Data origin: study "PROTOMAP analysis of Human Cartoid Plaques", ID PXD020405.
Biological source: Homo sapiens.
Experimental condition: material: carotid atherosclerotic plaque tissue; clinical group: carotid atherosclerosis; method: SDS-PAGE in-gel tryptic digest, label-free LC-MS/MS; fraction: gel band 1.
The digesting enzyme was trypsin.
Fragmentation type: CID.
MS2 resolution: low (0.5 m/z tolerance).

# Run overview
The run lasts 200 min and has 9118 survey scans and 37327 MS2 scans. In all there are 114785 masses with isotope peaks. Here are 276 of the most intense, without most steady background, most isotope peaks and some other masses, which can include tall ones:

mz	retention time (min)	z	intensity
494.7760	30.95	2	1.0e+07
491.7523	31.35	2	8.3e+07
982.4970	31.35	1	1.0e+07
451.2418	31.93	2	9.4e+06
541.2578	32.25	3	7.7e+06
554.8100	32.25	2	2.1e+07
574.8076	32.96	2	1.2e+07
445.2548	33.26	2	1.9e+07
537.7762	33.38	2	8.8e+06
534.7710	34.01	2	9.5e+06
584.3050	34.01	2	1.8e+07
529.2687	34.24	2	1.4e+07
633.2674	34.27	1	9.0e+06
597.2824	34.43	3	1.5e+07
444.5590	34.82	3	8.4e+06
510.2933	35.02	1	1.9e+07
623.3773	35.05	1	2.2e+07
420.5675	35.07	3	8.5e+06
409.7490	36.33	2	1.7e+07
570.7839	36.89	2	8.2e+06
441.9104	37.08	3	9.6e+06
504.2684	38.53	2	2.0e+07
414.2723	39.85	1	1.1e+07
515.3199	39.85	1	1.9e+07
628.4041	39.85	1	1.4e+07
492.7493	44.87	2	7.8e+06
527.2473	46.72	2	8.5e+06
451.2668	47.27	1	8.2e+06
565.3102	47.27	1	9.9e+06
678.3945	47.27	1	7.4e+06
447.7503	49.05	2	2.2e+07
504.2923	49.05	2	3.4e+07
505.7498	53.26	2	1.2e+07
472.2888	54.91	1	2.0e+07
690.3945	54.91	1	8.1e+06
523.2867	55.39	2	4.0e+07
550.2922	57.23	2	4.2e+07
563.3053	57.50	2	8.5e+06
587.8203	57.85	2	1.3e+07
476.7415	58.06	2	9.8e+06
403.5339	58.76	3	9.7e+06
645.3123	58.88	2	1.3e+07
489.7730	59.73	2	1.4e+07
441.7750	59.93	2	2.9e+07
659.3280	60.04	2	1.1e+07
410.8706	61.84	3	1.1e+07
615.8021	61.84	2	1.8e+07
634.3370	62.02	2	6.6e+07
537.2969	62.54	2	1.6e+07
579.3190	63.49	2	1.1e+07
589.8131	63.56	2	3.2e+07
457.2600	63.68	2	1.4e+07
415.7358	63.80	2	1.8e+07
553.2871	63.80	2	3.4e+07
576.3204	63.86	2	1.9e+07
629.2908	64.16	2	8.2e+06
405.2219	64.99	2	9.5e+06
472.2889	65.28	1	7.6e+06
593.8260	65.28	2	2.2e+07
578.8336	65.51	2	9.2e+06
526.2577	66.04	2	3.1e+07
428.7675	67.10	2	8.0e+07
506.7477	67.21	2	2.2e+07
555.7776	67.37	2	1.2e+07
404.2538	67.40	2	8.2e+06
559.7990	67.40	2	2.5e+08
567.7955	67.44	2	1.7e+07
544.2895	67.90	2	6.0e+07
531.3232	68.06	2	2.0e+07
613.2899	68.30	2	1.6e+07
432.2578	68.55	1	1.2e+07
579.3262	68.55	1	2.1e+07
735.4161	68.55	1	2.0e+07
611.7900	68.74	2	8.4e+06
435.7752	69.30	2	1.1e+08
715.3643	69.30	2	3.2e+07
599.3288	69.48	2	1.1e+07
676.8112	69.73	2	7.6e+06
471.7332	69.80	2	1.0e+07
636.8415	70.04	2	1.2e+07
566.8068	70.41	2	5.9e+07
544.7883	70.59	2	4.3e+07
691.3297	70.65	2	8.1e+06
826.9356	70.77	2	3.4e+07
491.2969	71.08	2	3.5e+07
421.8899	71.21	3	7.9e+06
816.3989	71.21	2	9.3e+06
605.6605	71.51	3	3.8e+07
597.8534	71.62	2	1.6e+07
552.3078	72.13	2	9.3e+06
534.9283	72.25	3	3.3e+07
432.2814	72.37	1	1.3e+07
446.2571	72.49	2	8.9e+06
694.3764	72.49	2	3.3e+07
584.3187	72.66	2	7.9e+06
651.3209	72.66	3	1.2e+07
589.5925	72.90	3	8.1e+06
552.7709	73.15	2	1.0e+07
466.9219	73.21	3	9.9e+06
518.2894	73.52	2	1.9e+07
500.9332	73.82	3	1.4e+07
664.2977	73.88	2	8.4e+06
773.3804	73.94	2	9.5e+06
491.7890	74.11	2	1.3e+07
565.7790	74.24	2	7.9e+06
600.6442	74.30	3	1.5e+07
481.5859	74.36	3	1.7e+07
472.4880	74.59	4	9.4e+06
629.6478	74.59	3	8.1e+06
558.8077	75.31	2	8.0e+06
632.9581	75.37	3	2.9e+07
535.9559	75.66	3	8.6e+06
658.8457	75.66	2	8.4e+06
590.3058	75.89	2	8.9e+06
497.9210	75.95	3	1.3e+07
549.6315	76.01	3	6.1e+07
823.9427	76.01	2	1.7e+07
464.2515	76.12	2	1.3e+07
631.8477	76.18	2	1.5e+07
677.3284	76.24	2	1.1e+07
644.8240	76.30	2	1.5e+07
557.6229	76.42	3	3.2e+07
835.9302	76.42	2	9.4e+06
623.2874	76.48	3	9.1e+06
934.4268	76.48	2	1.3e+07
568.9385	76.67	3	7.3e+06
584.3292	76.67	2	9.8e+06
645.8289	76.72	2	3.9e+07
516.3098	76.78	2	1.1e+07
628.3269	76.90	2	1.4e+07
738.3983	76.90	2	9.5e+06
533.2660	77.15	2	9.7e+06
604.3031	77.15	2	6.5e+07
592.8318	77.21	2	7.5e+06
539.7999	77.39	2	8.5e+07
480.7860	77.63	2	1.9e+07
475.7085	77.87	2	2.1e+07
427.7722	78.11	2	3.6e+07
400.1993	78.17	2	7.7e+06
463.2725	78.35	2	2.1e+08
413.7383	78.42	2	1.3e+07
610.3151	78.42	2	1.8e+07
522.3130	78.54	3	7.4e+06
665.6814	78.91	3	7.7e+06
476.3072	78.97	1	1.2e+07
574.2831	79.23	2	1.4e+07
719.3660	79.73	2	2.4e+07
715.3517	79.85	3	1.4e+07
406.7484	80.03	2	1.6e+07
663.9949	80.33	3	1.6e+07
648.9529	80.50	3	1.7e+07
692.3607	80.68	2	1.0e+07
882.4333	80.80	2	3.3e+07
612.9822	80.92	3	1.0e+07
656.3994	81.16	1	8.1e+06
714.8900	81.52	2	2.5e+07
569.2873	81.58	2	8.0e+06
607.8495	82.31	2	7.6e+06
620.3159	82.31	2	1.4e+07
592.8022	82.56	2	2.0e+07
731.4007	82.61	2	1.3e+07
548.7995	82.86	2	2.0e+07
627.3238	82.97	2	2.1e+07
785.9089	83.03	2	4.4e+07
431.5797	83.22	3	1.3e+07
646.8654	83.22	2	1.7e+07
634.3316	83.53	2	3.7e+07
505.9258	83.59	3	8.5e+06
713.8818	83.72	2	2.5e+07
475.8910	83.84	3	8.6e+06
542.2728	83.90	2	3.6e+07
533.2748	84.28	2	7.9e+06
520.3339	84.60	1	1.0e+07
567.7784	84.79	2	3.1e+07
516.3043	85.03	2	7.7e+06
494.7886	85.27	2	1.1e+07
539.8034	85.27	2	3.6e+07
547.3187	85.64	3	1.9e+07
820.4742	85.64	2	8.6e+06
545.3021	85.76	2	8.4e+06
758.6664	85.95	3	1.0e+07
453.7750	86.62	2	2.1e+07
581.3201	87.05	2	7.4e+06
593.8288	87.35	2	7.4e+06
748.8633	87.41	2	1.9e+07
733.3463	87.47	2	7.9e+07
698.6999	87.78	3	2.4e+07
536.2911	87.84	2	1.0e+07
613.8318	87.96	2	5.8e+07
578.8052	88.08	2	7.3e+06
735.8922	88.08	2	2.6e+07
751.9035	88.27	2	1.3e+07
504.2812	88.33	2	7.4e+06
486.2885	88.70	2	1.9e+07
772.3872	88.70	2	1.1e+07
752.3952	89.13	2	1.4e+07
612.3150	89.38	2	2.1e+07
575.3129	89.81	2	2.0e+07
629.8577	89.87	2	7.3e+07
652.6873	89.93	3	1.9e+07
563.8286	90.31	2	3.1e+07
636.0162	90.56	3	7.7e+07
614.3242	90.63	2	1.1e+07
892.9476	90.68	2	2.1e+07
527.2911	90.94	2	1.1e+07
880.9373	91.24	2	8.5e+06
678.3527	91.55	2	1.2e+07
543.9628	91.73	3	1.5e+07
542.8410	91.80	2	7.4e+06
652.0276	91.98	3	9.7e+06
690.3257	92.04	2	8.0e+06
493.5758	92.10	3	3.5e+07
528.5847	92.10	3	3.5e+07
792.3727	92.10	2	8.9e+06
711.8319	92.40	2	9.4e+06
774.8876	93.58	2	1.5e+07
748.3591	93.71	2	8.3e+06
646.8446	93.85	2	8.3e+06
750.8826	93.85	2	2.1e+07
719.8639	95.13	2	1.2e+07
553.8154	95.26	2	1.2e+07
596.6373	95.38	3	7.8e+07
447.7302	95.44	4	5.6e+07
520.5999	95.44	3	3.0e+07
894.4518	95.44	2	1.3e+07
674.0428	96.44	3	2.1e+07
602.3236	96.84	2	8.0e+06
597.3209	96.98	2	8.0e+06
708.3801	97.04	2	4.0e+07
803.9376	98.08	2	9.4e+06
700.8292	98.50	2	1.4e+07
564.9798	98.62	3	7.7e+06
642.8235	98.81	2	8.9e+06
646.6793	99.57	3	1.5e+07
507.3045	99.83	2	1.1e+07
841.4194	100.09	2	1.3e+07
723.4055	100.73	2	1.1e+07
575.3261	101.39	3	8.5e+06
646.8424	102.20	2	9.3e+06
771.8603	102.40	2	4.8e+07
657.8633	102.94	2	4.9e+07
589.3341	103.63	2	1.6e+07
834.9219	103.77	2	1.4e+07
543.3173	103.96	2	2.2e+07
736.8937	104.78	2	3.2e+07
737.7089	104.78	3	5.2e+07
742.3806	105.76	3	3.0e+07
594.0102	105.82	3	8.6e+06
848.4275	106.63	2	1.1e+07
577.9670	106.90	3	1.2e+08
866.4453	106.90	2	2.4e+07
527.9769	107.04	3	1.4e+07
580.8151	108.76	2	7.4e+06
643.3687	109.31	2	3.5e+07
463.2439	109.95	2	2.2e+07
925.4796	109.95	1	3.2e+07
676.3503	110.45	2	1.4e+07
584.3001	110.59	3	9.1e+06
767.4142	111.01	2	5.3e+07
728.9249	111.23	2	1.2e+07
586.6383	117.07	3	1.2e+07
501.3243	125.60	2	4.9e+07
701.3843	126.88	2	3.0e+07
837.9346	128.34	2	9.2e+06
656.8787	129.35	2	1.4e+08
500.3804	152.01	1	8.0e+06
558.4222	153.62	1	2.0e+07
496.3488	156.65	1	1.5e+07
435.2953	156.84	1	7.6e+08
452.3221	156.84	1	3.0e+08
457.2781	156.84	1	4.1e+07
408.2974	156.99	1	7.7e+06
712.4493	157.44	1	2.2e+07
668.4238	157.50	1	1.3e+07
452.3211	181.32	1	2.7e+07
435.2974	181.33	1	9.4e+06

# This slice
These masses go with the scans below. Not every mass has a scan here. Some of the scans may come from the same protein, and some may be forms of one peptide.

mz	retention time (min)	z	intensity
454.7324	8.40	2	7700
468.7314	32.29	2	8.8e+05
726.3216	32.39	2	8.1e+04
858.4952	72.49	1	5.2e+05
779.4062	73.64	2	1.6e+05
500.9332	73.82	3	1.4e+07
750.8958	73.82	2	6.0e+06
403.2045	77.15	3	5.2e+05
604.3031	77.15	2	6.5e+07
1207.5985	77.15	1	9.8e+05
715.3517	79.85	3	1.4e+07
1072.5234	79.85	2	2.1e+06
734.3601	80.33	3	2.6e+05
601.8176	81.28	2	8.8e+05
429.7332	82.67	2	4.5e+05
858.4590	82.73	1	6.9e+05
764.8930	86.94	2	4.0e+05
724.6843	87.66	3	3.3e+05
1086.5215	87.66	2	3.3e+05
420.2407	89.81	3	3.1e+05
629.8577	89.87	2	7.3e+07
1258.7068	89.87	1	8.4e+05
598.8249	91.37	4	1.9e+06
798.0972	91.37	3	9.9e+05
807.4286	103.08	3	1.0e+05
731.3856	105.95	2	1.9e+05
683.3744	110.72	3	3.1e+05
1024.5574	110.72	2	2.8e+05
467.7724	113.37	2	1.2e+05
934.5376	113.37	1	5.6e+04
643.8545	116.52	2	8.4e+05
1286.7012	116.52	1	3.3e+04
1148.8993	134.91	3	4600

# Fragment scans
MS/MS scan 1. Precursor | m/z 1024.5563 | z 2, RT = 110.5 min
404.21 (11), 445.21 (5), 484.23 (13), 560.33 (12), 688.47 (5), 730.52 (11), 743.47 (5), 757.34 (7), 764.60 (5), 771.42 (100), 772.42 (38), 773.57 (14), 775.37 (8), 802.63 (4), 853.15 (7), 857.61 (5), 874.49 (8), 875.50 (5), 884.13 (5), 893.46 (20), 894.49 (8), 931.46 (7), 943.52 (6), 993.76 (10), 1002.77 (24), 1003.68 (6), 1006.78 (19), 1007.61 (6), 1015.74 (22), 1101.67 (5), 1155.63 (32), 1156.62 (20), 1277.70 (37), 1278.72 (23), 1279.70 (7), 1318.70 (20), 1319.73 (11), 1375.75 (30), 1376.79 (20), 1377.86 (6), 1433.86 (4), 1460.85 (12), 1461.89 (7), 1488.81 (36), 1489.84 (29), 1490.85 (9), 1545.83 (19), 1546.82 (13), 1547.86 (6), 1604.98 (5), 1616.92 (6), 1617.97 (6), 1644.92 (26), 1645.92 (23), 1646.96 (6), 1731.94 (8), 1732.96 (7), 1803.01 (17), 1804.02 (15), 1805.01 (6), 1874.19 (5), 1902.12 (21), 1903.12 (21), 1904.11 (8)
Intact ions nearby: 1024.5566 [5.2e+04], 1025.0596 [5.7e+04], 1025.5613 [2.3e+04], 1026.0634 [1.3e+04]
Explained peaks:
y4	404.21
y6 +GV	560.33
y8 +GI	730.52
y9 +Y	893.46
y13	1277.70
y14 +R	1433.86
y16(2+) +GL	802.63
y17(2+) +T	853.15
b4	445.21
b7 +GLR	771.42
b11	1155.63
b12 +Y	1318.70
b13 +G	1375.75
b13(2+)	688.47
b14 +I	1488.81
b15 +G	1545.83
b16 +V	1644.92
b17 +S	1731.94
b18 +A	1803.01
b19 +V	1902.12
b5-18	484.23
a7	743.47
a14	1460.85
a16	1616.92
parent-18(2+)	1015.74
b7 isotope	772.42
y9 isotope	894.49
b11 isotope	1156.62
y13 isotope	1278.72
b12 isotope	1319.73
b13 isotope	1376.79
b14 isotope	1489.84
b16 isotope	1645.92
b17 isotope	1732.96
b18 isotope	1804.02
b19 isotope	1903.12
Best match: (fo)-TTLTGLRPGTEYGIGVSAVK, probability 0.80
Protein: Tenascin (TNC, P24821), if the peptide is right

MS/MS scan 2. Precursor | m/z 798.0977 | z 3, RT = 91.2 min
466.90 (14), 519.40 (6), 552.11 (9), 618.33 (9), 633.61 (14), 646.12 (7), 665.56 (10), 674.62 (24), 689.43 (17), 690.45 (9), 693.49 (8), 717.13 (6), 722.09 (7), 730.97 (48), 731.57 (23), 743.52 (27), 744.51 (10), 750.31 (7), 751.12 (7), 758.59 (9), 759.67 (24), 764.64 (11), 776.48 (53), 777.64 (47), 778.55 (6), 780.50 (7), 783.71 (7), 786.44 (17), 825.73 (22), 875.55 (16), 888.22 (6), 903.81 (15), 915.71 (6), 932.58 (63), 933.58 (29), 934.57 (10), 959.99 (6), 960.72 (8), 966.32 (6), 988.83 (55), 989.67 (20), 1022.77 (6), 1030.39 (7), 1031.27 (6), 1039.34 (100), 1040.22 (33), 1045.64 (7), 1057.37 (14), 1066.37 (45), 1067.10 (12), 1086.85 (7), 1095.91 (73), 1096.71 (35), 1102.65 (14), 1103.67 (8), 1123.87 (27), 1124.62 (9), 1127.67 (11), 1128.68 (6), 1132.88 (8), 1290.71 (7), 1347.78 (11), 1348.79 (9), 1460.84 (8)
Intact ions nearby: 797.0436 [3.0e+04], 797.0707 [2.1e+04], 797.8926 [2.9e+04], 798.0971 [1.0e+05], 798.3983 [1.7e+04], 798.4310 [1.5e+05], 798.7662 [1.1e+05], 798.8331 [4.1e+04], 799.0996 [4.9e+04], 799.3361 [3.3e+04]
Explained peaks:
y4	519.40
y5 +V	618.33
y6 +A	689.43
y7 +S	776.48
y8 +V	875.55
y9 +G	932.58
y9(2+)	466.90
y10 +I	1045.64
y11 +G	1102.65
y11(2+)	552.11
y12(2+) +Y	633.61
y16(2+)	825.73
y17(2+) +R	903.81
y18(2+) +L	959.99
y19(2+) +G	988.83
y20(2+) +T	1039.34
y20(3+)	693.49
y21(2+) +L	1095.91
y22(3+) +T	764.64
b7	743.52
b11	1127.67
b12 +Y	1290.71
b12(2+)	646.12
b13 +G	1347.78
b13(2+)	674.62
b14 +I	1460.84
b14(2+)	730.97
b15(2+) +G	759.67
b18(2+) +VSA	888.22
b21(2+) +VKE	1066.37
b22(2+) +D	1123.87
b13-18(2+)	665.56
b14-18(2+)	722.09
b21-18(2+)	1057.37
y6 isotope	690.45
b7 isotope	744.51
y9 isotope	933.58
y11 isotope	1103.67
b11 isotope	1128.68
b13 isotope	1348.79
Best match: TTLTGLRPGTEYGIGVSAVKEDK, probability 0.99
Protein: Tenascin (TNC, P24821)

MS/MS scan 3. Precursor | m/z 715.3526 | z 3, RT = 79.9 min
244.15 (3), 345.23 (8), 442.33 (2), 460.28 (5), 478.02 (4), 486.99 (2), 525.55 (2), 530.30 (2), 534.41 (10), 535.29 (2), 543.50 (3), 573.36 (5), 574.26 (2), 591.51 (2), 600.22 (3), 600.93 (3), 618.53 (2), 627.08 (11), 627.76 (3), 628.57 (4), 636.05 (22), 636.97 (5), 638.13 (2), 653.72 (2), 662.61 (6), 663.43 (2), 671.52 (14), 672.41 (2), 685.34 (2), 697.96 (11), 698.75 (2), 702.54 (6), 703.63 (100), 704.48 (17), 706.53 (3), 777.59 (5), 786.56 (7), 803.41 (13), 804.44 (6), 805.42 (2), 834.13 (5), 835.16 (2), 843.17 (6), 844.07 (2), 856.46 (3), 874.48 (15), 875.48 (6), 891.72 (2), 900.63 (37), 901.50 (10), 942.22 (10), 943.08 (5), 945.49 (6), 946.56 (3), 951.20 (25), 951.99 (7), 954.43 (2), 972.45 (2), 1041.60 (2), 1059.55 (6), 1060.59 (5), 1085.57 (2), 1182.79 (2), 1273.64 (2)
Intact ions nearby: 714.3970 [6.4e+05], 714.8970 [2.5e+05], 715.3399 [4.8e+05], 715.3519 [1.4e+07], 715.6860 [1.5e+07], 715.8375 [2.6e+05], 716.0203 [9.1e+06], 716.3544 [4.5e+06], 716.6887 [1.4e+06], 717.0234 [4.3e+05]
Explained peaks:
y2 +PK	244.15
y4 +DT	460.28
y5 +L	573.36
y7 +TE	803.41
y8 +A	874.48
y9 +A	945.49
y10 +N	1059.55
y12 +TI	1273.64
b9	972.45
b10 +I	1085.57
b10(2+)	543.50
b11(2+) +N	600.22
b12(2+) +A	636.05
b13(2+) +A	671.52
b16(2+) +TEL	843.17
b17(2+) +D	900.63
b18(2+) +T	951.20
y8-18	856.46
b9-18	954.43
b10-18(2+)	534.41
b12-18(2+)	627.08
b18-18(2+) or y18-17(2+)	942.22
y5 isotope	574.26
y7 isotope	804.44
y8 isotope	875.48
y9 isotope	946.56
y10 isotope	1060.59
Best match: EDKESNPATINAATELDTPK, probability 0.99
Protein: Tenascin (TNC, P24821)

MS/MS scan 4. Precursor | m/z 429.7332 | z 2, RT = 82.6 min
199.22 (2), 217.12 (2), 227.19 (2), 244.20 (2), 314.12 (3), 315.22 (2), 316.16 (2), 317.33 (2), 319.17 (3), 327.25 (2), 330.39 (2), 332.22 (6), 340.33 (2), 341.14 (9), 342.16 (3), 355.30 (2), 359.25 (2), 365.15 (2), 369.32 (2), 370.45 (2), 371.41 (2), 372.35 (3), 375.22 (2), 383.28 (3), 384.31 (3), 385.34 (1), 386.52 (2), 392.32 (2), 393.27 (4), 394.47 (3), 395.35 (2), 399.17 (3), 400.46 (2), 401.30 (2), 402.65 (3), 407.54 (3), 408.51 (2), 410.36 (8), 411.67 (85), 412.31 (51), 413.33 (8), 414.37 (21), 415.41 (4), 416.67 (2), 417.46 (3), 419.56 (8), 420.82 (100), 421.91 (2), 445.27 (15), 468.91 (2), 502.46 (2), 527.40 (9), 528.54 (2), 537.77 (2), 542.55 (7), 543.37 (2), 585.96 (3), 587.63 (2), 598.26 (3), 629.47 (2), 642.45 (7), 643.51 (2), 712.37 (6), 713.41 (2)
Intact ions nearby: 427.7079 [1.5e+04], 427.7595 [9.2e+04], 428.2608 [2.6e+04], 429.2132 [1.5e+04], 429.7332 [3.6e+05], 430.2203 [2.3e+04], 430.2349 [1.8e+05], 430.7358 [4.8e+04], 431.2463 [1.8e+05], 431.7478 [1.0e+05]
Explained peaks:
y4	414.37
y5 +L	527.40
y6 +D	642.45
b3 +(fo)-STD	332.22
b4 +L	445.27
b7 +PGL	712.37
b3-18	314.12
parent-18(2+)	420.82
y4 isotope	415.41
y5 isotope	528.54
y6 isotope	643.51
b7 isotope	713.41
Best match: (fo)-STDLPGLK, probability 0.85
Protein: Tenascin (TNC, P24821)

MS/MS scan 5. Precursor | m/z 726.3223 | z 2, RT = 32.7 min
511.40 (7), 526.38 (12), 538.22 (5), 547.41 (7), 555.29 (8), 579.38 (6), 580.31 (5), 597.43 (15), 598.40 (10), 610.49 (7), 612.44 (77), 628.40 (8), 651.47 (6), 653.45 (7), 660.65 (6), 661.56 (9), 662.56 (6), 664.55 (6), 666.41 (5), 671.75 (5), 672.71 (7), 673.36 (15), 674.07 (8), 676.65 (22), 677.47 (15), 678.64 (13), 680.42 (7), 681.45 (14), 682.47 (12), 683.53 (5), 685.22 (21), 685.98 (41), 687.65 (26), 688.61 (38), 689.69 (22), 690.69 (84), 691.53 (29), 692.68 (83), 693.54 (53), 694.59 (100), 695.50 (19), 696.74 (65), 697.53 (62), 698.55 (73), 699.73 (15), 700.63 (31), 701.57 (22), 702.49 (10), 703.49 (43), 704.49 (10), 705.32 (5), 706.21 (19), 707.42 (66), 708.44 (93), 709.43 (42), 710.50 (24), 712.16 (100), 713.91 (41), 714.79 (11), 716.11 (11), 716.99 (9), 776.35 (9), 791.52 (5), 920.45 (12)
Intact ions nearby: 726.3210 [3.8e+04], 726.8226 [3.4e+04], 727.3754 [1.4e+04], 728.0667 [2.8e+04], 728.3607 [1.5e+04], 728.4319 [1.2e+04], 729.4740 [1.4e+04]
Explained peaks: none
Best match: no confident match

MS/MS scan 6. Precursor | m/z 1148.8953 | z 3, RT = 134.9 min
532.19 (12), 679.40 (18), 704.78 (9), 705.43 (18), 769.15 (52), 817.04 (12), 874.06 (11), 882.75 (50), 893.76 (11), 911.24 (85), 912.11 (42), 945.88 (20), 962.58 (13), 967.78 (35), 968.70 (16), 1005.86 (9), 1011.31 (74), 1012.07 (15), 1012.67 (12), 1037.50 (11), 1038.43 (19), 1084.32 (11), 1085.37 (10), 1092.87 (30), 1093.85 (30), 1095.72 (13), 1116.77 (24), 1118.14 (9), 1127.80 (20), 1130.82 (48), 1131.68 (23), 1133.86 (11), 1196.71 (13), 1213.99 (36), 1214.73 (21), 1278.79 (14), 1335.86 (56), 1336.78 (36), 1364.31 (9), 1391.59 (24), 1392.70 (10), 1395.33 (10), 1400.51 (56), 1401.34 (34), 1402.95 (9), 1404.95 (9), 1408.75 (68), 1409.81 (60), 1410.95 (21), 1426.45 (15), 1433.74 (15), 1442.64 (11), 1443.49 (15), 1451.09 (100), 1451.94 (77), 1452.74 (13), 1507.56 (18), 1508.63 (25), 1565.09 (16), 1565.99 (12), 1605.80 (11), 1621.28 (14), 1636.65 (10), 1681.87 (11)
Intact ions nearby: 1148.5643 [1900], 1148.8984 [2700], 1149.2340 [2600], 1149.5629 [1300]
Explained peaks:
y9	1095.72
y10 +T	1196.71
y12 +PD	1408.75
y13(2+) +K	769.15
y15(2+) +N(deam)L	882.75
y16(2+) +G	911.24
y18(2+) +SI	1011.31
y21(2+) +NQY	1213.99
y22(2+) +E	1278.79
y23(2+) +D	1335.86
y24(2+) +E	1400.51
y25(2+) +T	1451.09
y26(3+) +L	1005.86
y15-18(2+)	874.06
b14-18	1605.80
y17(2+) or y25(3+)	967.78
y12-17 or y24-18(2+)	1391.59
y12 isotope	1409.81
Best match: TTIDLTEDENQYSIGN(deam)LKPDTEYEVSLISR, probability 0.60; else TTIDLTEDEN(deam)QYSIGNLKPDTEYEVSLISR, probability 0.20
These differ only in where the modification sits.
Protein: Tenascin (TNC, P24821), if the peptide is right

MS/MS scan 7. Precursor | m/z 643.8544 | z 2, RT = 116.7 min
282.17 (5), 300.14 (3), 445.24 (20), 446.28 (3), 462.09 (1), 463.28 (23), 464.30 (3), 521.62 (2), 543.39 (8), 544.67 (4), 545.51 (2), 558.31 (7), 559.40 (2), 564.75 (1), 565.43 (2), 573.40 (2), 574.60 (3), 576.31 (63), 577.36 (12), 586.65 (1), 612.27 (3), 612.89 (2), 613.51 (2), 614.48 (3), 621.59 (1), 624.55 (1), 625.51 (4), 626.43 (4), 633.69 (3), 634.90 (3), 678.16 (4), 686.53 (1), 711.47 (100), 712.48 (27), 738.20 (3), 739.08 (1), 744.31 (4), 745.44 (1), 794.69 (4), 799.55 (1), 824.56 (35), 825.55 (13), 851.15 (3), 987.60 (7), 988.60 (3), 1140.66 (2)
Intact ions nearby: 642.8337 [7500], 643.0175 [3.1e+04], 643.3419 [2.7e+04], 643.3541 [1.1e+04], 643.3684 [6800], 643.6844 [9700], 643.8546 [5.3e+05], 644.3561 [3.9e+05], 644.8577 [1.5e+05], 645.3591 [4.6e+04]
Explained peaks:
y5	543.39
y6 +A	614.48
y7 +P	711.47
y8 +L	824.56
y9 +Y	987.60
b3 +(fo)-VAT	300.14
b4 +Y	463.28
b5 +L	576.31
b7 +PA	744.31
b11	1140.66
b3-18	282.17
b4-18	445.24
b5-18	558.31
b4 isotope	464.30
b5-18 isotope	559.40
b5 isotope	577.36
y7 isotope	712.48
b7 isotope	745.44
y8 isotope	825.55
y9 isotope	988.60
Best match: (fo)-VATYLPAPEGLK, probability 0.85
Protein: Tenascin (TNC, P24821)

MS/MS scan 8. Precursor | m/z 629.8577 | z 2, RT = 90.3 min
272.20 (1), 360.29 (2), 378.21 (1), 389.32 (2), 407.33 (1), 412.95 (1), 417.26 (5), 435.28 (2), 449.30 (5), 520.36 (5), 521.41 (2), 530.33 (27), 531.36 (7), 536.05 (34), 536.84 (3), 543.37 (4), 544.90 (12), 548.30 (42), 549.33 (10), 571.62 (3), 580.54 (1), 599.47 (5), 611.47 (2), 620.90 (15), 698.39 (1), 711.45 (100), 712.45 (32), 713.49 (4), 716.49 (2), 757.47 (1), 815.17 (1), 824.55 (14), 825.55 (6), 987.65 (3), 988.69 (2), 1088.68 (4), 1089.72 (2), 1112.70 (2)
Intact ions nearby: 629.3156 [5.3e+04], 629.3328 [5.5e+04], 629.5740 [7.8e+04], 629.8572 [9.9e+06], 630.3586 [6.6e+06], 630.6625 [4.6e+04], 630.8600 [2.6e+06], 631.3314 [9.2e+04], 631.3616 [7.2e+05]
Relative to scan 7, the neutral mass is about 27.99 Da lighter. The peaks in common include that scan's y5, y7, y8 and y9. Moved by the same mass: scan 7's b3 to 272.20, b4 to 435.28, b5 to 548.30, b7 to 716.49, b11 to 1112.70.
Explained peaks:
y5	543.37
y7 +PA	711.45
y8 +L	824.55
y9 +Y	987.65
y10 +T	1088.68
y10(2+)	544.90
b3 +VAT	272.20
b4 +Y	435.28
b5 +L	548.30
b7 +PA	716.49
b11	1112.70
y10-18(2+)	536.05
b4-18	417.26
b5-18	530.33
b7-18	698.39
a5	520.36
parent-18(2+)	620.90
b5 isotope	549.33
y7 isotope	712.45
y8 isotope	825.55
y9 isotope	988.69
y10 isotope	1089.72
Best match: VATYLPAPEGLK, probability 0.99
Protein: Tenascin (TNC, P24821)

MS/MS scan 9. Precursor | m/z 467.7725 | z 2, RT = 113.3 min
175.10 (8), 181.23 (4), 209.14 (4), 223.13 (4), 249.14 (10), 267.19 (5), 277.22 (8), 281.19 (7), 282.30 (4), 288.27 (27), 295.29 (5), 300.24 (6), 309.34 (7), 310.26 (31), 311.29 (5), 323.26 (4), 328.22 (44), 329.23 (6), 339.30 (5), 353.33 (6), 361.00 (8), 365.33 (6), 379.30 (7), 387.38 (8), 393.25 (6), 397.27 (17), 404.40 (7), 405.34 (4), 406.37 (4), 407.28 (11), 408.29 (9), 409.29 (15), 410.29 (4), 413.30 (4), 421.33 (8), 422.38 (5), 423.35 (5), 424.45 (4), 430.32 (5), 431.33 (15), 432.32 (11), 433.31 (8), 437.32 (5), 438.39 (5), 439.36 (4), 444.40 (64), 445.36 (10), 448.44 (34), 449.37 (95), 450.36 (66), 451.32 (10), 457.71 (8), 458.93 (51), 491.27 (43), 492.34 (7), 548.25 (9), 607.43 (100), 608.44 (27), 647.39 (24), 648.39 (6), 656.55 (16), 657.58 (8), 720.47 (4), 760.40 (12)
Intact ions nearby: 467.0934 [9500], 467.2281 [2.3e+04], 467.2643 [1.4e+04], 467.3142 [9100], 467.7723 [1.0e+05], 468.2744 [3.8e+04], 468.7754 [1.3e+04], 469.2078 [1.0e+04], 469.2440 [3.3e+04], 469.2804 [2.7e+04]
Explained peaks:
y1 +R	175.10
y2 +I	288.27
y3 +V	387.38
y4 +G	444.40
y5 +Y	607.43
y6 +I	720.47
b3 +(fo)-VSI	328.22
b4 +Y	491.27
b5 +G	548.25
b6 +V	647.39
b7 +I	760.40
b3-18	310.26
a3	300.24
parent-18(2+)	458.93
y4 isotope	445.36
b4 isotope	492.34
y5 isotope	608.44
b6 isotope	648.39
Best match: (fo)-VSIYGVIR, probability 0.90
Protein: Tenascin (TNC, P24821)

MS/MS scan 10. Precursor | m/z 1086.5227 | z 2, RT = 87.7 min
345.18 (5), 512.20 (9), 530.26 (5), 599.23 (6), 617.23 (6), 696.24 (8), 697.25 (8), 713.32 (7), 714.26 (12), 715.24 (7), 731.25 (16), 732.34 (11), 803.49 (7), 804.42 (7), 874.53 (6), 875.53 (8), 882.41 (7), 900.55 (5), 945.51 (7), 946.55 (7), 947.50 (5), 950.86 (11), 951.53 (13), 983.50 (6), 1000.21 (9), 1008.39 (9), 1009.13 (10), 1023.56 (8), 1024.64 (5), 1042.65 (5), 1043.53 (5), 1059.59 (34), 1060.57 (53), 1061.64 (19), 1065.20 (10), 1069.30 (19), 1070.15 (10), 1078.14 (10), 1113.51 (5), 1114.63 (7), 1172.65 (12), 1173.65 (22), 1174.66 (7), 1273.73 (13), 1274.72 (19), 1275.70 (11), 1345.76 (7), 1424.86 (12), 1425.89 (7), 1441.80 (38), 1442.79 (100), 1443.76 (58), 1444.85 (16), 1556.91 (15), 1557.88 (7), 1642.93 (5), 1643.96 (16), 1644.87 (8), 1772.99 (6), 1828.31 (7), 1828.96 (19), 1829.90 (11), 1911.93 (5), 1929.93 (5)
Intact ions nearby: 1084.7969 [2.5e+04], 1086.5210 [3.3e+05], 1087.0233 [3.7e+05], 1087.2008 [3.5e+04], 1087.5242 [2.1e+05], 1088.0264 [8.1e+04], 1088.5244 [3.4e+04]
Against scan 3, the neutral mass is about 27.99 Da heavier. Recurring here: that scan's y7, y8, y9, y10 and y12. Moved by the same mass: scan 3's b10 to 1113.51.
Explained peaks:
y3 +TPK	345.18
y7	803.49
y8 +A	874.53
y9 +A	945.51
y10 +N	1059.59
y11 +I	1172.65
y12 +T	1273.73
y14 +PA	1441.80
y16 +SN	1642.93
y18(2+) +KE	950.86
y19(2+) +D	1008.39
b4	530.26
b5 +S	617.23
b6 +N	731.25
b10	1113.51
y10-17	1042.65
b4-18	512.20
b5-18	599.23
b6-18	713.32
b6-17	714.26
b8-17	882.41
b9-17	983.50
b18-17	1911.93
b6-17 isotope	715.24
Best match: (fo)-EDKESNPATINAATELDTPK, probability 0.85
Protein: Tenascin (TNC, P24821)

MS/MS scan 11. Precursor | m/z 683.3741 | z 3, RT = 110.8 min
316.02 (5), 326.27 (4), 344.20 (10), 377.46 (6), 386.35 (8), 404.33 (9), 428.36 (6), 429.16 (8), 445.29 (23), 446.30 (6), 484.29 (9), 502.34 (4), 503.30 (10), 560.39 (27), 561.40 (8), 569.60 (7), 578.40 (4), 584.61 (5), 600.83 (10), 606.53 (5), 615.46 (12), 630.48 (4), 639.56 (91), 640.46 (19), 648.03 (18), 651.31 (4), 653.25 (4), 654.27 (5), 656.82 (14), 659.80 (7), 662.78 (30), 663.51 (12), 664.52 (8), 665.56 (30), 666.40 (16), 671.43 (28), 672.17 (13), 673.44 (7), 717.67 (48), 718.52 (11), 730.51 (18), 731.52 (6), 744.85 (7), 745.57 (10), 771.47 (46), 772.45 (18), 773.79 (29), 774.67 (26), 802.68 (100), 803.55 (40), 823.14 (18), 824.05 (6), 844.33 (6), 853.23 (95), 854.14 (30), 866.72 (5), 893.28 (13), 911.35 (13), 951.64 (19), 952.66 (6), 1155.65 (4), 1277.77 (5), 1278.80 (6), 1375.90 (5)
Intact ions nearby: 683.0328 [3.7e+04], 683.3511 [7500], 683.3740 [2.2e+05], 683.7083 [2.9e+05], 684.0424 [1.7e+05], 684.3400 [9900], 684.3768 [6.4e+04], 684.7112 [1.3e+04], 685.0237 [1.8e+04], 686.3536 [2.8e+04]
Explained peaks:
y4	404.33
y5 +V	503.30
y6 +G	560.39
y7 +I	673.44
y8 +G	730.51
y13	1277.77
y13(2+)	639.56
y14(2+) +R	717.67
y16(2+) +GL	802.68
y17(2+) +T	853.23
b3 +(fo)-TTL	344.20
b4 +T	445.29
b5 +G	502.34
b6 +L	615.46
b7 +R	771.47
b11	1155.65
b11(2+)	578.40
b12(2+) +Y	659.80
b14(2+) +GI	744.85
b16(2+) +GV	823.14
b17(2+) +S	866.72
b19(2+) +AV	951.64
y13-18(2+)	630.48
b3-18	326.27
b5-18	484.29
b7(2+) or y4-18	386.35
b15(2+) or y15(2+)	773.79
b4 isotope	446.30
y6 isotope	561.40
y8 isotope	731.52
b7 isotope	772.45
Best match: (fo)-TTLTGLRPGTEYGIGVSAVK, probability 0.85
Protein: Tenascin (TNC, P24821)

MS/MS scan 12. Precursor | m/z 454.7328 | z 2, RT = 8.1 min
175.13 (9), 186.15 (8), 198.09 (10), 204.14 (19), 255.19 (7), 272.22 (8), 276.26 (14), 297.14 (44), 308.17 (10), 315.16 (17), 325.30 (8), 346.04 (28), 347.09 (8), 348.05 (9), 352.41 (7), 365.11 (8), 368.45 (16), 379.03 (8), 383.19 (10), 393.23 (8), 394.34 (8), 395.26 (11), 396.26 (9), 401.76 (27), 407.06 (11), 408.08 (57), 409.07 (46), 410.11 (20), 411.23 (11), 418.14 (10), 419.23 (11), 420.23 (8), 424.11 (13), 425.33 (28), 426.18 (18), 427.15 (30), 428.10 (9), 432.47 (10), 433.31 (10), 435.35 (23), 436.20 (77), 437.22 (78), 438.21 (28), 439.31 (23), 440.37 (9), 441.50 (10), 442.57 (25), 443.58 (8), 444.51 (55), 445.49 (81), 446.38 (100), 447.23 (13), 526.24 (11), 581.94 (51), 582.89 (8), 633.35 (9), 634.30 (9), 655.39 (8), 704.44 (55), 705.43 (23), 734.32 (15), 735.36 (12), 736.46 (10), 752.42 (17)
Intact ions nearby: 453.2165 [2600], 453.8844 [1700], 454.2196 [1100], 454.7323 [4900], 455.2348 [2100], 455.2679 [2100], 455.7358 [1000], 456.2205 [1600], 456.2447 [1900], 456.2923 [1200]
Explained peaks:
y1 +R	175.13
y3 +SY	425.33
y4 +T	526.24
y5 +E	655.39
y6 +P	752.42
b3 +RPE	383.19
b6 +TSY	734.32
b3-18	365.11
parent-18(2+)	445.49
Best match: RPETSYR, probability 0.98
Protein: Tenascin (TNC, P24821)

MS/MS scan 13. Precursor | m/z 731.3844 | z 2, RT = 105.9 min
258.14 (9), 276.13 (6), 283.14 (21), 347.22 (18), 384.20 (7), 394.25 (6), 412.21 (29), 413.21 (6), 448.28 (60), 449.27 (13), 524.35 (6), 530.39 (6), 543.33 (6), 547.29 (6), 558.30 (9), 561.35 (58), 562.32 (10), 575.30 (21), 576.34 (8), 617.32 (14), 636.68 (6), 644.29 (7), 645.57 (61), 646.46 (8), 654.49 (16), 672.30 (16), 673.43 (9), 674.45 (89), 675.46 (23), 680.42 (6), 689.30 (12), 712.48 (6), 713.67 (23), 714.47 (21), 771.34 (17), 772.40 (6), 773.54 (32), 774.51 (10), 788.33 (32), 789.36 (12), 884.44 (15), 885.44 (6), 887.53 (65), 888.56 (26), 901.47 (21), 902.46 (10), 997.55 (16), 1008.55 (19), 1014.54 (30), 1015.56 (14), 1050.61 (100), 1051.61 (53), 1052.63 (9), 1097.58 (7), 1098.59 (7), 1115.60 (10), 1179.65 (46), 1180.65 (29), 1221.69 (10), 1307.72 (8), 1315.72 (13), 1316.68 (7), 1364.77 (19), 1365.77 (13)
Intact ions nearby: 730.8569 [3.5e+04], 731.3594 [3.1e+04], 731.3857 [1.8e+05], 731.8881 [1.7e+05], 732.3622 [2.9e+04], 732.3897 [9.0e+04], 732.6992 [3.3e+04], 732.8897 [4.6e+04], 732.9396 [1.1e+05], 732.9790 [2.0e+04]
Explained peaks:
y2 +EK	276.13
y3 +A	347.22
y4 +T	448.28
y5 +L	561.35
y6 +L	674.45
y7 +V	773.54
y8 +N	887.53
y9 +Y	1050.61
y10 +E	1179.65
y11 +Q	1307.72
y11(2+)	654.49
y12 +G	1364.77
b3 +PGQ	283.14
b4 +E	412.21
b5 +Y	575.30
b6 +N	689.30
b7 +V	788.33
b8 +L	901.47
b9 +L	1014.54
b10 +T	1115.60
b12 +AE	1315.72
y2-18	258.14
y5-18	543.33
y11-18(2+)	645.57
b4-18	394.25
b5-17	558.30
b6-17	672.30
b7-17	771.34
b8-17	884.44
b9-17	997.55
b10-18	1097.58
a4	384.20
a5	547.29
b4 isotope	413.21
y4 isotope	449.27
y5 isotope	562.32
b5 isotope	576.34
b6-17 isotope	673.43
y6 isotope	675.46
b7-17 isotope	772.40
y7 isotope	774.51
b7 isotope	789.36
b8-17 isotope	885.44
y8 isotope	888.56
b8 isotope	902.46
b9 isotope	1015.56
y9 isotope	1051.61
y10 isotope	1180.65
b12 isotope	1316.68
y12 isotope	1365.77
Best match: PGQEYNVLLTAEK, probability 0.99
Protein: Tenascin (TNC, P24821)

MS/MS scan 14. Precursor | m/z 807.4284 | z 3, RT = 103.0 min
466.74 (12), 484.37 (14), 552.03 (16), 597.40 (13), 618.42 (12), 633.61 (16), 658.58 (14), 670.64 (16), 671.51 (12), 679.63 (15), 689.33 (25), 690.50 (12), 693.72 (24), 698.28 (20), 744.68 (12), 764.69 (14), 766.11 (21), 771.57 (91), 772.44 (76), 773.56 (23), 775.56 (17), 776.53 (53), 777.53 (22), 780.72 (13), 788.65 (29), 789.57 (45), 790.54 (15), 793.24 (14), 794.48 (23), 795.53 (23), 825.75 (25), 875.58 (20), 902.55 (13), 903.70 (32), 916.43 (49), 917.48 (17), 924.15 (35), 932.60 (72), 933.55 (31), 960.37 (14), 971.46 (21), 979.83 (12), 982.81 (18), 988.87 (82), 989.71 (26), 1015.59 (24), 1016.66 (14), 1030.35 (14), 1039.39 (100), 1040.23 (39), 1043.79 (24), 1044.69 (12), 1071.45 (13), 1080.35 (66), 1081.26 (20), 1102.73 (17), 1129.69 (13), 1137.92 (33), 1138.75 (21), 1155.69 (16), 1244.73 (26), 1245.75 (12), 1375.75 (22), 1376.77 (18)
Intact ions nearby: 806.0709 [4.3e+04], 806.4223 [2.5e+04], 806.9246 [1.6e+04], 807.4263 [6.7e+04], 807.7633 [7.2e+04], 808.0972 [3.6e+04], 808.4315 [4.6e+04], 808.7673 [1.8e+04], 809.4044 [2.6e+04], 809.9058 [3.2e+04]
Compared with scan 2, this peptide measures about 27.99 Da heavier. Recurring here: that scan's y11, y11(2+), y12(2+), y16(2+), y17(2+), y18(2+), y19(2+) and y20(2+). Moved by the same mass, divided by the ion's charge: that scan's b7 to 771.57, b11 to 1155.69, b13 to 1375.75, b21(2+) to 1080.35, b22(2+) to 1137.92.
Explained peaks:
y5	618.42
y6 +A	689.33
y7 +S	776.53
y8 +V	875.58
y9 +G	932.60
y11 +GI	1102.73
y11(2+)	552.03
y12(2+) +Y	633.61
y13(2+) +E	698.28
y16(2+) +PGT	825.75
y17(2+) +R	903.70
y18(2+) +L	960.37
y19(2+) +G	988.87
y20(2+) +T	1039.39
b7	771.57
b11	1155.69
b13 +YG	1375.75
b20(2+)	1015.59
b21(2+) +E	1080.35
b22(2+) +D	1137.92
b5-18	484.37
b13-18(2+)	679.63
b15-18(2+) or y22(3+)	764.69
y6 isotope	690.50
y7 isotope	777.53
y9 isotope	933.55
b13 isotope	1376.77
Best match: (fo)-TTLTGLRPGTEYGIGVSAVKEDK, probability 0.75
Protein: Tenascin (TNC, P24821), if the peptide is right

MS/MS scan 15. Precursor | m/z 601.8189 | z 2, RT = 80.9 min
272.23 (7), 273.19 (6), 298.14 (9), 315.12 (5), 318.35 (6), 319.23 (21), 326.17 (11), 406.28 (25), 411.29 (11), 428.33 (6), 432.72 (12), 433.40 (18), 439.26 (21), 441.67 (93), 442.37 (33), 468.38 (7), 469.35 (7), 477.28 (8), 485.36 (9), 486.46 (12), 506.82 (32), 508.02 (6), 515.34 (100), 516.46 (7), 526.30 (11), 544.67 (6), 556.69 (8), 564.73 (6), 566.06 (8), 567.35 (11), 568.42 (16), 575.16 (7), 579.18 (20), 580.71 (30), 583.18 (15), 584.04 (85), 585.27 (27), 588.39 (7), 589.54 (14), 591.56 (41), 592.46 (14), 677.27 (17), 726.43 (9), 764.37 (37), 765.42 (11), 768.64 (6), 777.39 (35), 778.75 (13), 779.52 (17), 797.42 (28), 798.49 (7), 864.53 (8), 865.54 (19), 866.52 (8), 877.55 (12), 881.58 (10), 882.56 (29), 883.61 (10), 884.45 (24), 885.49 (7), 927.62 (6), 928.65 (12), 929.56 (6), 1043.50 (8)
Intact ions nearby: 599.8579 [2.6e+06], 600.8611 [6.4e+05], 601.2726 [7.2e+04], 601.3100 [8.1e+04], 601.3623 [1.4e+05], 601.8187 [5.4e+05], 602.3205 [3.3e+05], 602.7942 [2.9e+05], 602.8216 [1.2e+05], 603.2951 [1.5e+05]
Explained peaks:
y3 +TAK	319.23
y4 +S	406.28
y5 +A	477.28
y7 +AE	677.27
y8 +S	764.37
y9 +L	877.55
b3 +(fo)-TPV	326.17
b4 +L	439.26
b5 +S	526.30
b7 +AE	726.43
b8 +A	797.42
b9 +S	884.45
y6-18	588.39
a3	298.14
a4	411.29
y8 isotope	765.42
b8 isotope	798.49
b9 isotope	885.49
Best match: (fo)-TPVLSAEASTAK, probability 0.90
Protein: Tenascin (TNC, P24821)

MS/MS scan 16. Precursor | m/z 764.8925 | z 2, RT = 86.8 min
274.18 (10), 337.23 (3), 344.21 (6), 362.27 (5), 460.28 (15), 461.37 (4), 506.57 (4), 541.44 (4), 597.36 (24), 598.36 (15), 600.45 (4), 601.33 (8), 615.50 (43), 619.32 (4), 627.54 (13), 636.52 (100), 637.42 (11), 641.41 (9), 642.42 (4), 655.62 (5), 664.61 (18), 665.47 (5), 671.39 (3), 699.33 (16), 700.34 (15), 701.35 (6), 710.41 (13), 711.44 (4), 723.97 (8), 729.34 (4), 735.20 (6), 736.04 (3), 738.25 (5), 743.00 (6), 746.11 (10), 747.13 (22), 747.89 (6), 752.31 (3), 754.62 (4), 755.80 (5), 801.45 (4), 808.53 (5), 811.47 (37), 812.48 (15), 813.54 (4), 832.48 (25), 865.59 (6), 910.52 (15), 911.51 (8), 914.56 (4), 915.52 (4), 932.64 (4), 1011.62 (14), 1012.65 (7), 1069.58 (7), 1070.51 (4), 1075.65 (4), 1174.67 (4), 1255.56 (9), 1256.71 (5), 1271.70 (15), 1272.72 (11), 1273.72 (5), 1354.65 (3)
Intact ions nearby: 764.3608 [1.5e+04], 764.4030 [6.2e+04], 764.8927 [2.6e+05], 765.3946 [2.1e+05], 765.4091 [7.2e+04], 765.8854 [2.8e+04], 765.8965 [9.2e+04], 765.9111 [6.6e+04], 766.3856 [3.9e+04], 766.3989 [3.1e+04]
Explained peaks: none
Best match: no peptide assigned

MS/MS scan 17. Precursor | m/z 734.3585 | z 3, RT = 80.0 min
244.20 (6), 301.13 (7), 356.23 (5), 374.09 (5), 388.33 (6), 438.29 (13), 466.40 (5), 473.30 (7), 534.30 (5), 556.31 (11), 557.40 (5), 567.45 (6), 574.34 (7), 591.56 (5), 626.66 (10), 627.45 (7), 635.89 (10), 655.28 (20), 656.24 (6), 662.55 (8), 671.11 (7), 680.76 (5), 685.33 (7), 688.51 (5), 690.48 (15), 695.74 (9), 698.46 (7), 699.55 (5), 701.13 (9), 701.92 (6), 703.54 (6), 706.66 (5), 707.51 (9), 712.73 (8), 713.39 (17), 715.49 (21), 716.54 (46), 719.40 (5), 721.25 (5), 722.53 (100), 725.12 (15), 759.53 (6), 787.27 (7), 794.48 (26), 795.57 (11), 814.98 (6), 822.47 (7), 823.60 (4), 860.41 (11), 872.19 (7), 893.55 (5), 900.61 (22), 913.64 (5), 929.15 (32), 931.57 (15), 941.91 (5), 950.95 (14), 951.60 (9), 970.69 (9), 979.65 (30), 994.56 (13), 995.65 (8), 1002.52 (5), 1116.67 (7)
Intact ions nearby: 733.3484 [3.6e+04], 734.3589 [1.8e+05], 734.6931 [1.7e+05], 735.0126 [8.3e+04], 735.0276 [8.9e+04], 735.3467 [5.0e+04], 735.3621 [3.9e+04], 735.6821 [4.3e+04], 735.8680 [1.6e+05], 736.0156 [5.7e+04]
Compared with scan 3, this peptide measures about 57.02 Da heavier. Recurring here: scan 3's b12(2+) and y2. Shifted by that mass, divided by the ion's charge: scan 3's b17(2+) to 929.15, b18(2+) to 979.65, y7 to 860.41, y8 to 931.57, y9 to 1002.52.
Explained peaks:
y2 +PK	244.20
y6	759.53
y7 +T	860.41
y8 +A	931.57
y8(2+)	466.40
y9 +A	1002.52
y10 +N	1116.67
b12(2+)	635.89
b15(2+) +ATE(cam)	814.98
b17(2+) +LD	929.15
b18(2+) +T	979.65
y5-17	556.31
b3-17	356.23
b6-18	685.33
b13-18(2+)	662.55
y5-17 isotope	557.40
Best match: EDKESNPATINAATE(cam)LDTPK, probability 0.60; else EDKESNPATINAATELD(cam)TPK, probability 0.10
These differ only in where the modification sits.
Protein: Tenascin (TNC, P24821), if the peptide is right

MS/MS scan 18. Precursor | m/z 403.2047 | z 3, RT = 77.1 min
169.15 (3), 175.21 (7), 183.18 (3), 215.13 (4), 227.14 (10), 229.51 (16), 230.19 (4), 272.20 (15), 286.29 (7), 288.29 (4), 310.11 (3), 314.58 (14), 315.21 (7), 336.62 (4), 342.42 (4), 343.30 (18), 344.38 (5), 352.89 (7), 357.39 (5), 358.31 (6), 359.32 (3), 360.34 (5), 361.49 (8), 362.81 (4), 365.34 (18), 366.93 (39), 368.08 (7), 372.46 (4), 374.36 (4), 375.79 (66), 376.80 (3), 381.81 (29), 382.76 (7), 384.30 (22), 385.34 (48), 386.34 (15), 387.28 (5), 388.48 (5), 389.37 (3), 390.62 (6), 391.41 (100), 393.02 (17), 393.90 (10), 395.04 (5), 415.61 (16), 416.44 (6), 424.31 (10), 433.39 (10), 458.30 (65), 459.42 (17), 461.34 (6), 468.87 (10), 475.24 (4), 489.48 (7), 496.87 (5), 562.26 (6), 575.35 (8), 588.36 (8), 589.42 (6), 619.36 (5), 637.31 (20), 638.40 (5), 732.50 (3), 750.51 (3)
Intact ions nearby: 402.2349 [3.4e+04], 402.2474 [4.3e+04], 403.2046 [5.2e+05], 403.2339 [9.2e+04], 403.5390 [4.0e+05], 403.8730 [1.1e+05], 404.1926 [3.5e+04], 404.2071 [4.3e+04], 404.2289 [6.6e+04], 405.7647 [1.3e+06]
Explained peaks:
y1 +R	175.21
y2 +P	272.20
y3 +A	343.30
y4 +D	458.30
y5(2+) +L	286.29
y6(2+) +G	314.58
y7(2+) +T	365.34
y8(2+) +T	415.61
y9(2+) +F	489.48
b6	637.31
b7 +L	750.51
b7(2+)	375.79
b8(2+) +D	433.39
b9(2+) +A	468.87
b7-18(2+)	366.93
b8-18(2+)	424.31
y4 isotope	459.42
b6 isotope	638.40
Best match: ETFTTGLDAPR, probability 0.99
Protein: Tenascin (TNC, P24821)

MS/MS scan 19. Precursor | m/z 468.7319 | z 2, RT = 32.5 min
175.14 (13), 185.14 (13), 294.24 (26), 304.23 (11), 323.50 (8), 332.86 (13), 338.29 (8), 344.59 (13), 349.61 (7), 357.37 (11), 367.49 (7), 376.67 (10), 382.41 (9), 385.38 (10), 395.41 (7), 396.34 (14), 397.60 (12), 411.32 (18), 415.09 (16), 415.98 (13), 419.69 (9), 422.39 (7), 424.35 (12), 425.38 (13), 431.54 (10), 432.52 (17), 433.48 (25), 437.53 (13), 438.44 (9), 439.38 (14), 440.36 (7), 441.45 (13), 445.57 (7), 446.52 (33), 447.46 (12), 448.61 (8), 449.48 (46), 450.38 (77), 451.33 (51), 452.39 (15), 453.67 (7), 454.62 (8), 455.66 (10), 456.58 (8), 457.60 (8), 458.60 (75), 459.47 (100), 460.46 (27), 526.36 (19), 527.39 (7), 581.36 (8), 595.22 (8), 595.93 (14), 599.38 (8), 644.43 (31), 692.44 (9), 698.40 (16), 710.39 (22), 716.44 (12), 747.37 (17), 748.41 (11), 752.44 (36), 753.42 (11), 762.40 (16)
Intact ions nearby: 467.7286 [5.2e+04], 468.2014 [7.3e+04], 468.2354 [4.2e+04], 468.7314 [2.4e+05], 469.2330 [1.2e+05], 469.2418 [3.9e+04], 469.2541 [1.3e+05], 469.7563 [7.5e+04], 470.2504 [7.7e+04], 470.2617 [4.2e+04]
Against scan 12, this peptide measures about 28.00 Da heavier. The peaks in common include scan 12's y1, y3, y4 and y6. Moved by the same mass: scan 12's b3 to 411.32, b6 to 762.40.
Explained peaks:
y1 +R	175.14
y2 +Y	338.29
y3 +S	425.38
y4 +T	526.36
y6 +PE	752.44
b1 +(fo)-R	185.14
b3 +PE	411.32
b5 +TS	599.38
b6 +Y	762.40
b5-18	581.36
parent-18(2+)	459.47
y4 isotope	527.39
y6 isotope	753.42
Best match: (fo)-RPETSYR, probability 0.85
Protein: Tenascin (TNC, P24821)

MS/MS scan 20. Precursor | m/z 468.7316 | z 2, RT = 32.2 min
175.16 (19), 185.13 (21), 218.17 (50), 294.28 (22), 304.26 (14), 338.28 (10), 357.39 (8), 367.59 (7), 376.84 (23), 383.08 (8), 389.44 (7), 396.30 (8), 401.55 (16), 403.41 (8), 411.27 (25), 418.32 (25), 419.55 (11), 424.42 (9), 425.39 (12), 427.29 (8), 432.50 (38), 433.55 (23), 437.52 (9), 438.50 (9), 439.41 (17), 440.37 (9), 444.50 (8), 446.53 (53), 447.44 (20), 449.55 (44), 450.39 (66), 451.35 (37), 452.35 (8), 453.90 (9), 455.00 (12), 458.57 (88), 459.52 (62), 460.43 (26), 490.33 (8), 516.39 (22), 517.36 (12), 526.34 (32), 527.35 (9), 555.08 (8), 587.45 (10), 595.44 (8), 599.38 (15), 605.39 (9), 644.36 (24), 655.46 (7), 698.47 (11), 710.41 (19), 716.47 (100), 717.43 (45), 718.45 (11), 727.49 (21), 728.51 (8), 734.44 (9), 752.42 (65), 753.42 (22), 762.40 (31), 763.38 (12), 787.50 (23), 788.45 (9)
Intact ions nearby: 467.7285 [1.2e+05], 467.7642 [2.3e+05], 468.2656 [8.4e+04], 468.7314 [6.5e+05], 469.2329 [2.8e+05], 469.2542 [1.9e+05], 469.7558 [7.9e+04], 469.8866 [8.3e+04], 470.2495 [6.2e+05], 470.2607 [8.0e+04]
Same precursor as scan 19 and at about the same time. The peaks in common include that scan's b3, b5, b6, y1, y2, y3, y4 and y6.
Explained peaks:
y1 +R	175.16
y2 +Y	338.28
y3 +S	425.39
y4 +T	526.34
y5 +E	655.46
y6 +P	752.42
y6(2+)	376.84
b1 +(fo)-R	185.13
b3 +PE	411.27
b5 +TS	599.38
b6 +Y	762.40
y6-18 or a6	734.44
y4 isotope	527.35
y6 isotope	753.42
b6 isotope	763.38
Best match: (fo)-RPETSYR, probability 0.85
Protein: Tenascin (TNC, P24821)

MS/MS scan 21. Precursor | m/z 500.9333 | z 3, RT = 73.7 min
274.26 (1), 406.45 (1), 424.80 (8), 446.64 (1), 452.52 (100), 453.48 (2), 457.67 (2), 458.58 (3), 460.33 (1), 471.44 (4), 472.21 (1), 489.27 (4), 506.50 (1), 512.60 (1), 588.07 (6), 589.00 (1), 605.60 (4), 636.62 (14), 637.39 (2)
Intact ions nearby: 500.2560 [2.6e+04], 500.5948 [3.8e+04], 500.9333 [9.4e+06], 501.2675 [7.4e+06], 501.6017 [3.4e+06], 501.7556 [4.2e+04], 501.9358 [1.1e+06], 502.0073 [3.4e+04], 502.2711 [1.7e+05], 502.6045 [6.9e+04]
Explained peaks:
y10(2+)	588.07
y11(2+) +P	636.62
y11(3+)	424.80
y12(3+) +T	458.58
b9(2+) or y12-18(3+)	452.52
Best match: AGTPYTVTLHGEVR, probability 0.90
Protein: Tenascin (TNC, P24821)

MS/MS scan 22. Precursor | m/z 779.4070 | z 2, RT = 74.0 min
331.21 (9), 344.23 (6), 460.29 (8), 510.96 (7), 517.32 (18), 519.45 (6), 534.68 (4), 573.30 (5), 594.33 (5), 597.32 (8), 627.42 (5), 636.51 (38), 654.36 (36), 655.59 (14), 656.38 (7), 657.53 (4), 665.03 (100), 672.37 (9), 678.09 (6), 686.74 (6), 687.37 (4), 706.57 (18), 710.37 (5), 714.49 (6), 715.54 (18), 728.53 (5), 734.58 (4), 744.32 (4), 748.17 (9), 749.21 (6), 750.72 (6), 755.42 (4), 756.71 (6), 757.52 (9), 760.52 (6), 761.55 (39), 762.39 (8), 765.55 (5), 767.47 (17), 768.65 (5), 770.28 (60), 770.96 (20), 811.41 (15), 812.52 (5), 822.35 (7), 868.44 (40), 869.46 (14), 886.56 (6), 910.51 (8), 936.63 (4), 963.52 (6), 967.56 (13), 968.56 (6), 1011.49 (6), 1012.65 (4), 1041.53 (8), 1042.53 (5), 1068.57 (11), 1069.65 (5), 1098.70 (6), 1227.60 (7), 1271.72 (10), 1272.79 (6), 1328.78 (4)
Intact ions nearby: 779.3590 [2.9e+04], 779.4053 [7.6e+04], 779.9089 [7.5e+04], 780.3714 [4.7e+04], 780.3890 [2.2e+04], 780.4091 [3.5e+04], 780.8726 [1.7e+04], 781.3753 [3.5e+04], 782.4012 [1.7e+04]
Explained peaks: none
Best match: no peptide assigned

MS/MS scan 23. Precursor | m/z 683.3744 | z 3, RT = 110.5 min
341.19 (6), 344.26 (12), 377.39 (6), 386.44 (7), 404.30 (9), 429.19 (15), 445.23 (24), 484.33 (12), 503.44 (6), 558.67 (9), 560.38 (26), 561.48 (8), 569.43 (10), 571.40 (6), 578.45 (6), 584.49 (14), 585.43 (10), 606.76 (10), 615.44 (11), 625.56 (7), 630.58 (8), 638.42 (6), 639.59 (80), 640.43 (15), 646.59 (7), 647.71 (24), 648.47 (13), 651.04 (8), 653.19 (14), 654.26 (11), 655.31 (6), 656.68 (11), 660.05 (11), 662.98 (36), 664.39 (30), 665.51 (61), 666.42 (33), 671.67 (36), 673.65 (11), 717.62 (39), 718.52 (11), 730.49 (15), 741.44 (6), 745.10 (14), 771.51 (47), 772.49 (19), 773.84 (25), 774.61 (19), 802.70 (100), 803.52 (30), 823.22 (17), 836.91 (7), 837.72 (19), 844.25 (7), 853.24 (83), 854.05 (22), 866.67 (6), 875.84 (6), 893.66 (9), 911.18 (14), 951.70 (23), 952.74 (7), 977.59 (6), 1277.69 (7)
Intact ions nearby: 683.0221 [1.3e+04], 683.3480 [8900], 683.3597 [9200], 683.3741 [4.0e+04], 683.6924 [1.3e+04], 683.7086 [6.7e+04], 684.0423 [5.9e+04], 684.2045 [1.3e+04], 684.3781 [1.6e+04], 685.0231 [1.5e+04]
The same precursor as scan 11 and at about the same time. Recurring here: scan 11's y6, y7, y8, y13, y13(2+), y14(2+), y16(2+) and y17(2+).
Explained peaks:
y4	404.30
y5 +V	503.44
y6 +G	560.38
y7 +I	673.65
y8 +G	730.49
y9 +Y	893.66
y13	1277.69
y13(2+)	639.59
y14(2+) +R	717.62
y16(2+) +GL	802.70
y17(2+) +T	853.24
y18(3+) +L	606.76
b3 +(fo)-TTL	344.26
b4 +T	445.23
b6 +GL	615.44
b7 +R	771.51
b11(2+)	578.45
b12(2+) +Y	660.05
b14(2+) +GI	745.10
b16(2+) +GV	823.22
b17(2+) +S	866.67
b19(2+) +AV	951.70
y13-18(2+)	630.58
b5-18	484.33
b12-18(2+)	651.04
b11-18(2+) or y17(3+)	569.43
y15(2+) or b15(2+)	773.84
y6 isotope	561.48
b7 isotope	772.49
Best match: (fo)-TTLTGLRPGTEYGIGVSAVK, probability 0.85
Protein: Tenascin (TNC, P24821)

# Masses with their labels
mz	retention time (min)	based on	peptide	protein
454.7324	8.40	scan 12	RPETSYR	TNC
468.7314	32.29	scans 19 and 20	(fo)-RPETSYR	TNC
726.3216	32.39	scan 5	unknown	-
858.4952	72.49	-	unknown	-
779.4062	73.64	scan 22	unknown	-
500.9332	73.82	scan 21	AGTPYTVTLHGEVR	TNC
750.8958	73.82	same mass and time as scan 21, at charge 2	AGTPYTVTLHGEVR	TNC
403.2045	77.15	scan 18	ETFTTGLDAPR	TNC
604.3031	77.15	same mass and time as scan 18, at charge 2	ETFTTGLDAPR	TNC
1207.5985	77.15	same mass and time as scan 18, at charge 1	ETFTTGLDAPR	TNC
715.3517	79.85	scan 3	EDKESNPATINAATELDTPK	TNC
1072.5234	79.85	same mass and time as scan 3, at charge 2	EDKESNPATINAATELDTPK	TNC
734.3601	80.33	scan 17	EDKESNPATINAATE(cam)LDTPK (uncertain)	TNC, if the peptide is right
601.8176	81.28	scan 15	(fo)-TPVLSAEASTAK	TNC
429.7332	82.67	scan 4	(fo)-STDLPGLK	TNC
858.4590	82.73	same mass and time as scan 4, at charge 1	(fo)-STDLPGLK	TNC
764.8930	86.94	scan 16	unknown	-
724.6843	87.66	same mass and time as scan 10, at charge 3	(fo)-EDKESNPATINAATELDTPK	TNC
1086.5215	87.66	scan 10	(fo)-EDKESNPATINAATELDTPK	TNC
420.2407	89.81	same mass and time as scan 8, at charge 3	VATYLPAPEGLK	TNC
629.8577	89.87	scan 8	VATYLPAPEGLK	TNC
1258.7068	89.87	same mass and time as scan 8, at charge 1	VATYLPAPEGLK	TNC
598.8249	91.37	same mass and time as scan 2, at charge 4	TTLTGLRPGTEYGIGVSAVKEDK	TNC
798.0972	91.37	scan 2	TTLTGLRPGTEYGIGVSAVKEDK	TNC
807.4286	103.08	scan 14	(fo)-TTLTGLRPGTEYGIGVSAVKEDK (uncertain)	TNC, if the peptide is right
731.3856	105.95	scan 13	PGQEYNVLLTAEK	TNC
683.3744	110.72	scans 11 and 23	(fo)-TTLTGLRPGTEYGIGVSAVK	TNC
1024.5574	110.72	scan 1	(fo)-TTLTGLRPGTEYGIGVSAVK (uncertain)	TNC, if the peptide is right
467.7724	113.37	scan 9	(fo)-VSIYGVIR	TNC
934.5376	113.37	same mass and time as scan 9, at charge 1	(fo)-VSIYGVIR	TNC
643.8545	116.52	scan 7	(fo)-VATYLPAPEGLK	TNC
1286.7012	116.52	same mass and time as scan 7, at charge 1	(fo)-VATYLPAPEGLK	TNC
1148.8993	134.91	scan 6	TTIDLTEDENQYSIGN(deam)LKPDTEYEVSLISR (uncertain)	TNC, if the peptide is right

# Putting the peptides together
- Scans 2, 3, 4, 7, 8, 9, 10, 11, 12, 13, 15, 18, 19, 20, 21 and 23: 11 peptides of Tenascin (TNC, P24821). These scans cover residues 708-719, 763-769, 887-897, 950-989, 1045-1057, 1219-1226, 1318-1331, 1415-1422 and 1426-1437 of its 2201 residues. Scans 1, 6, 14 and 17 may belong here too.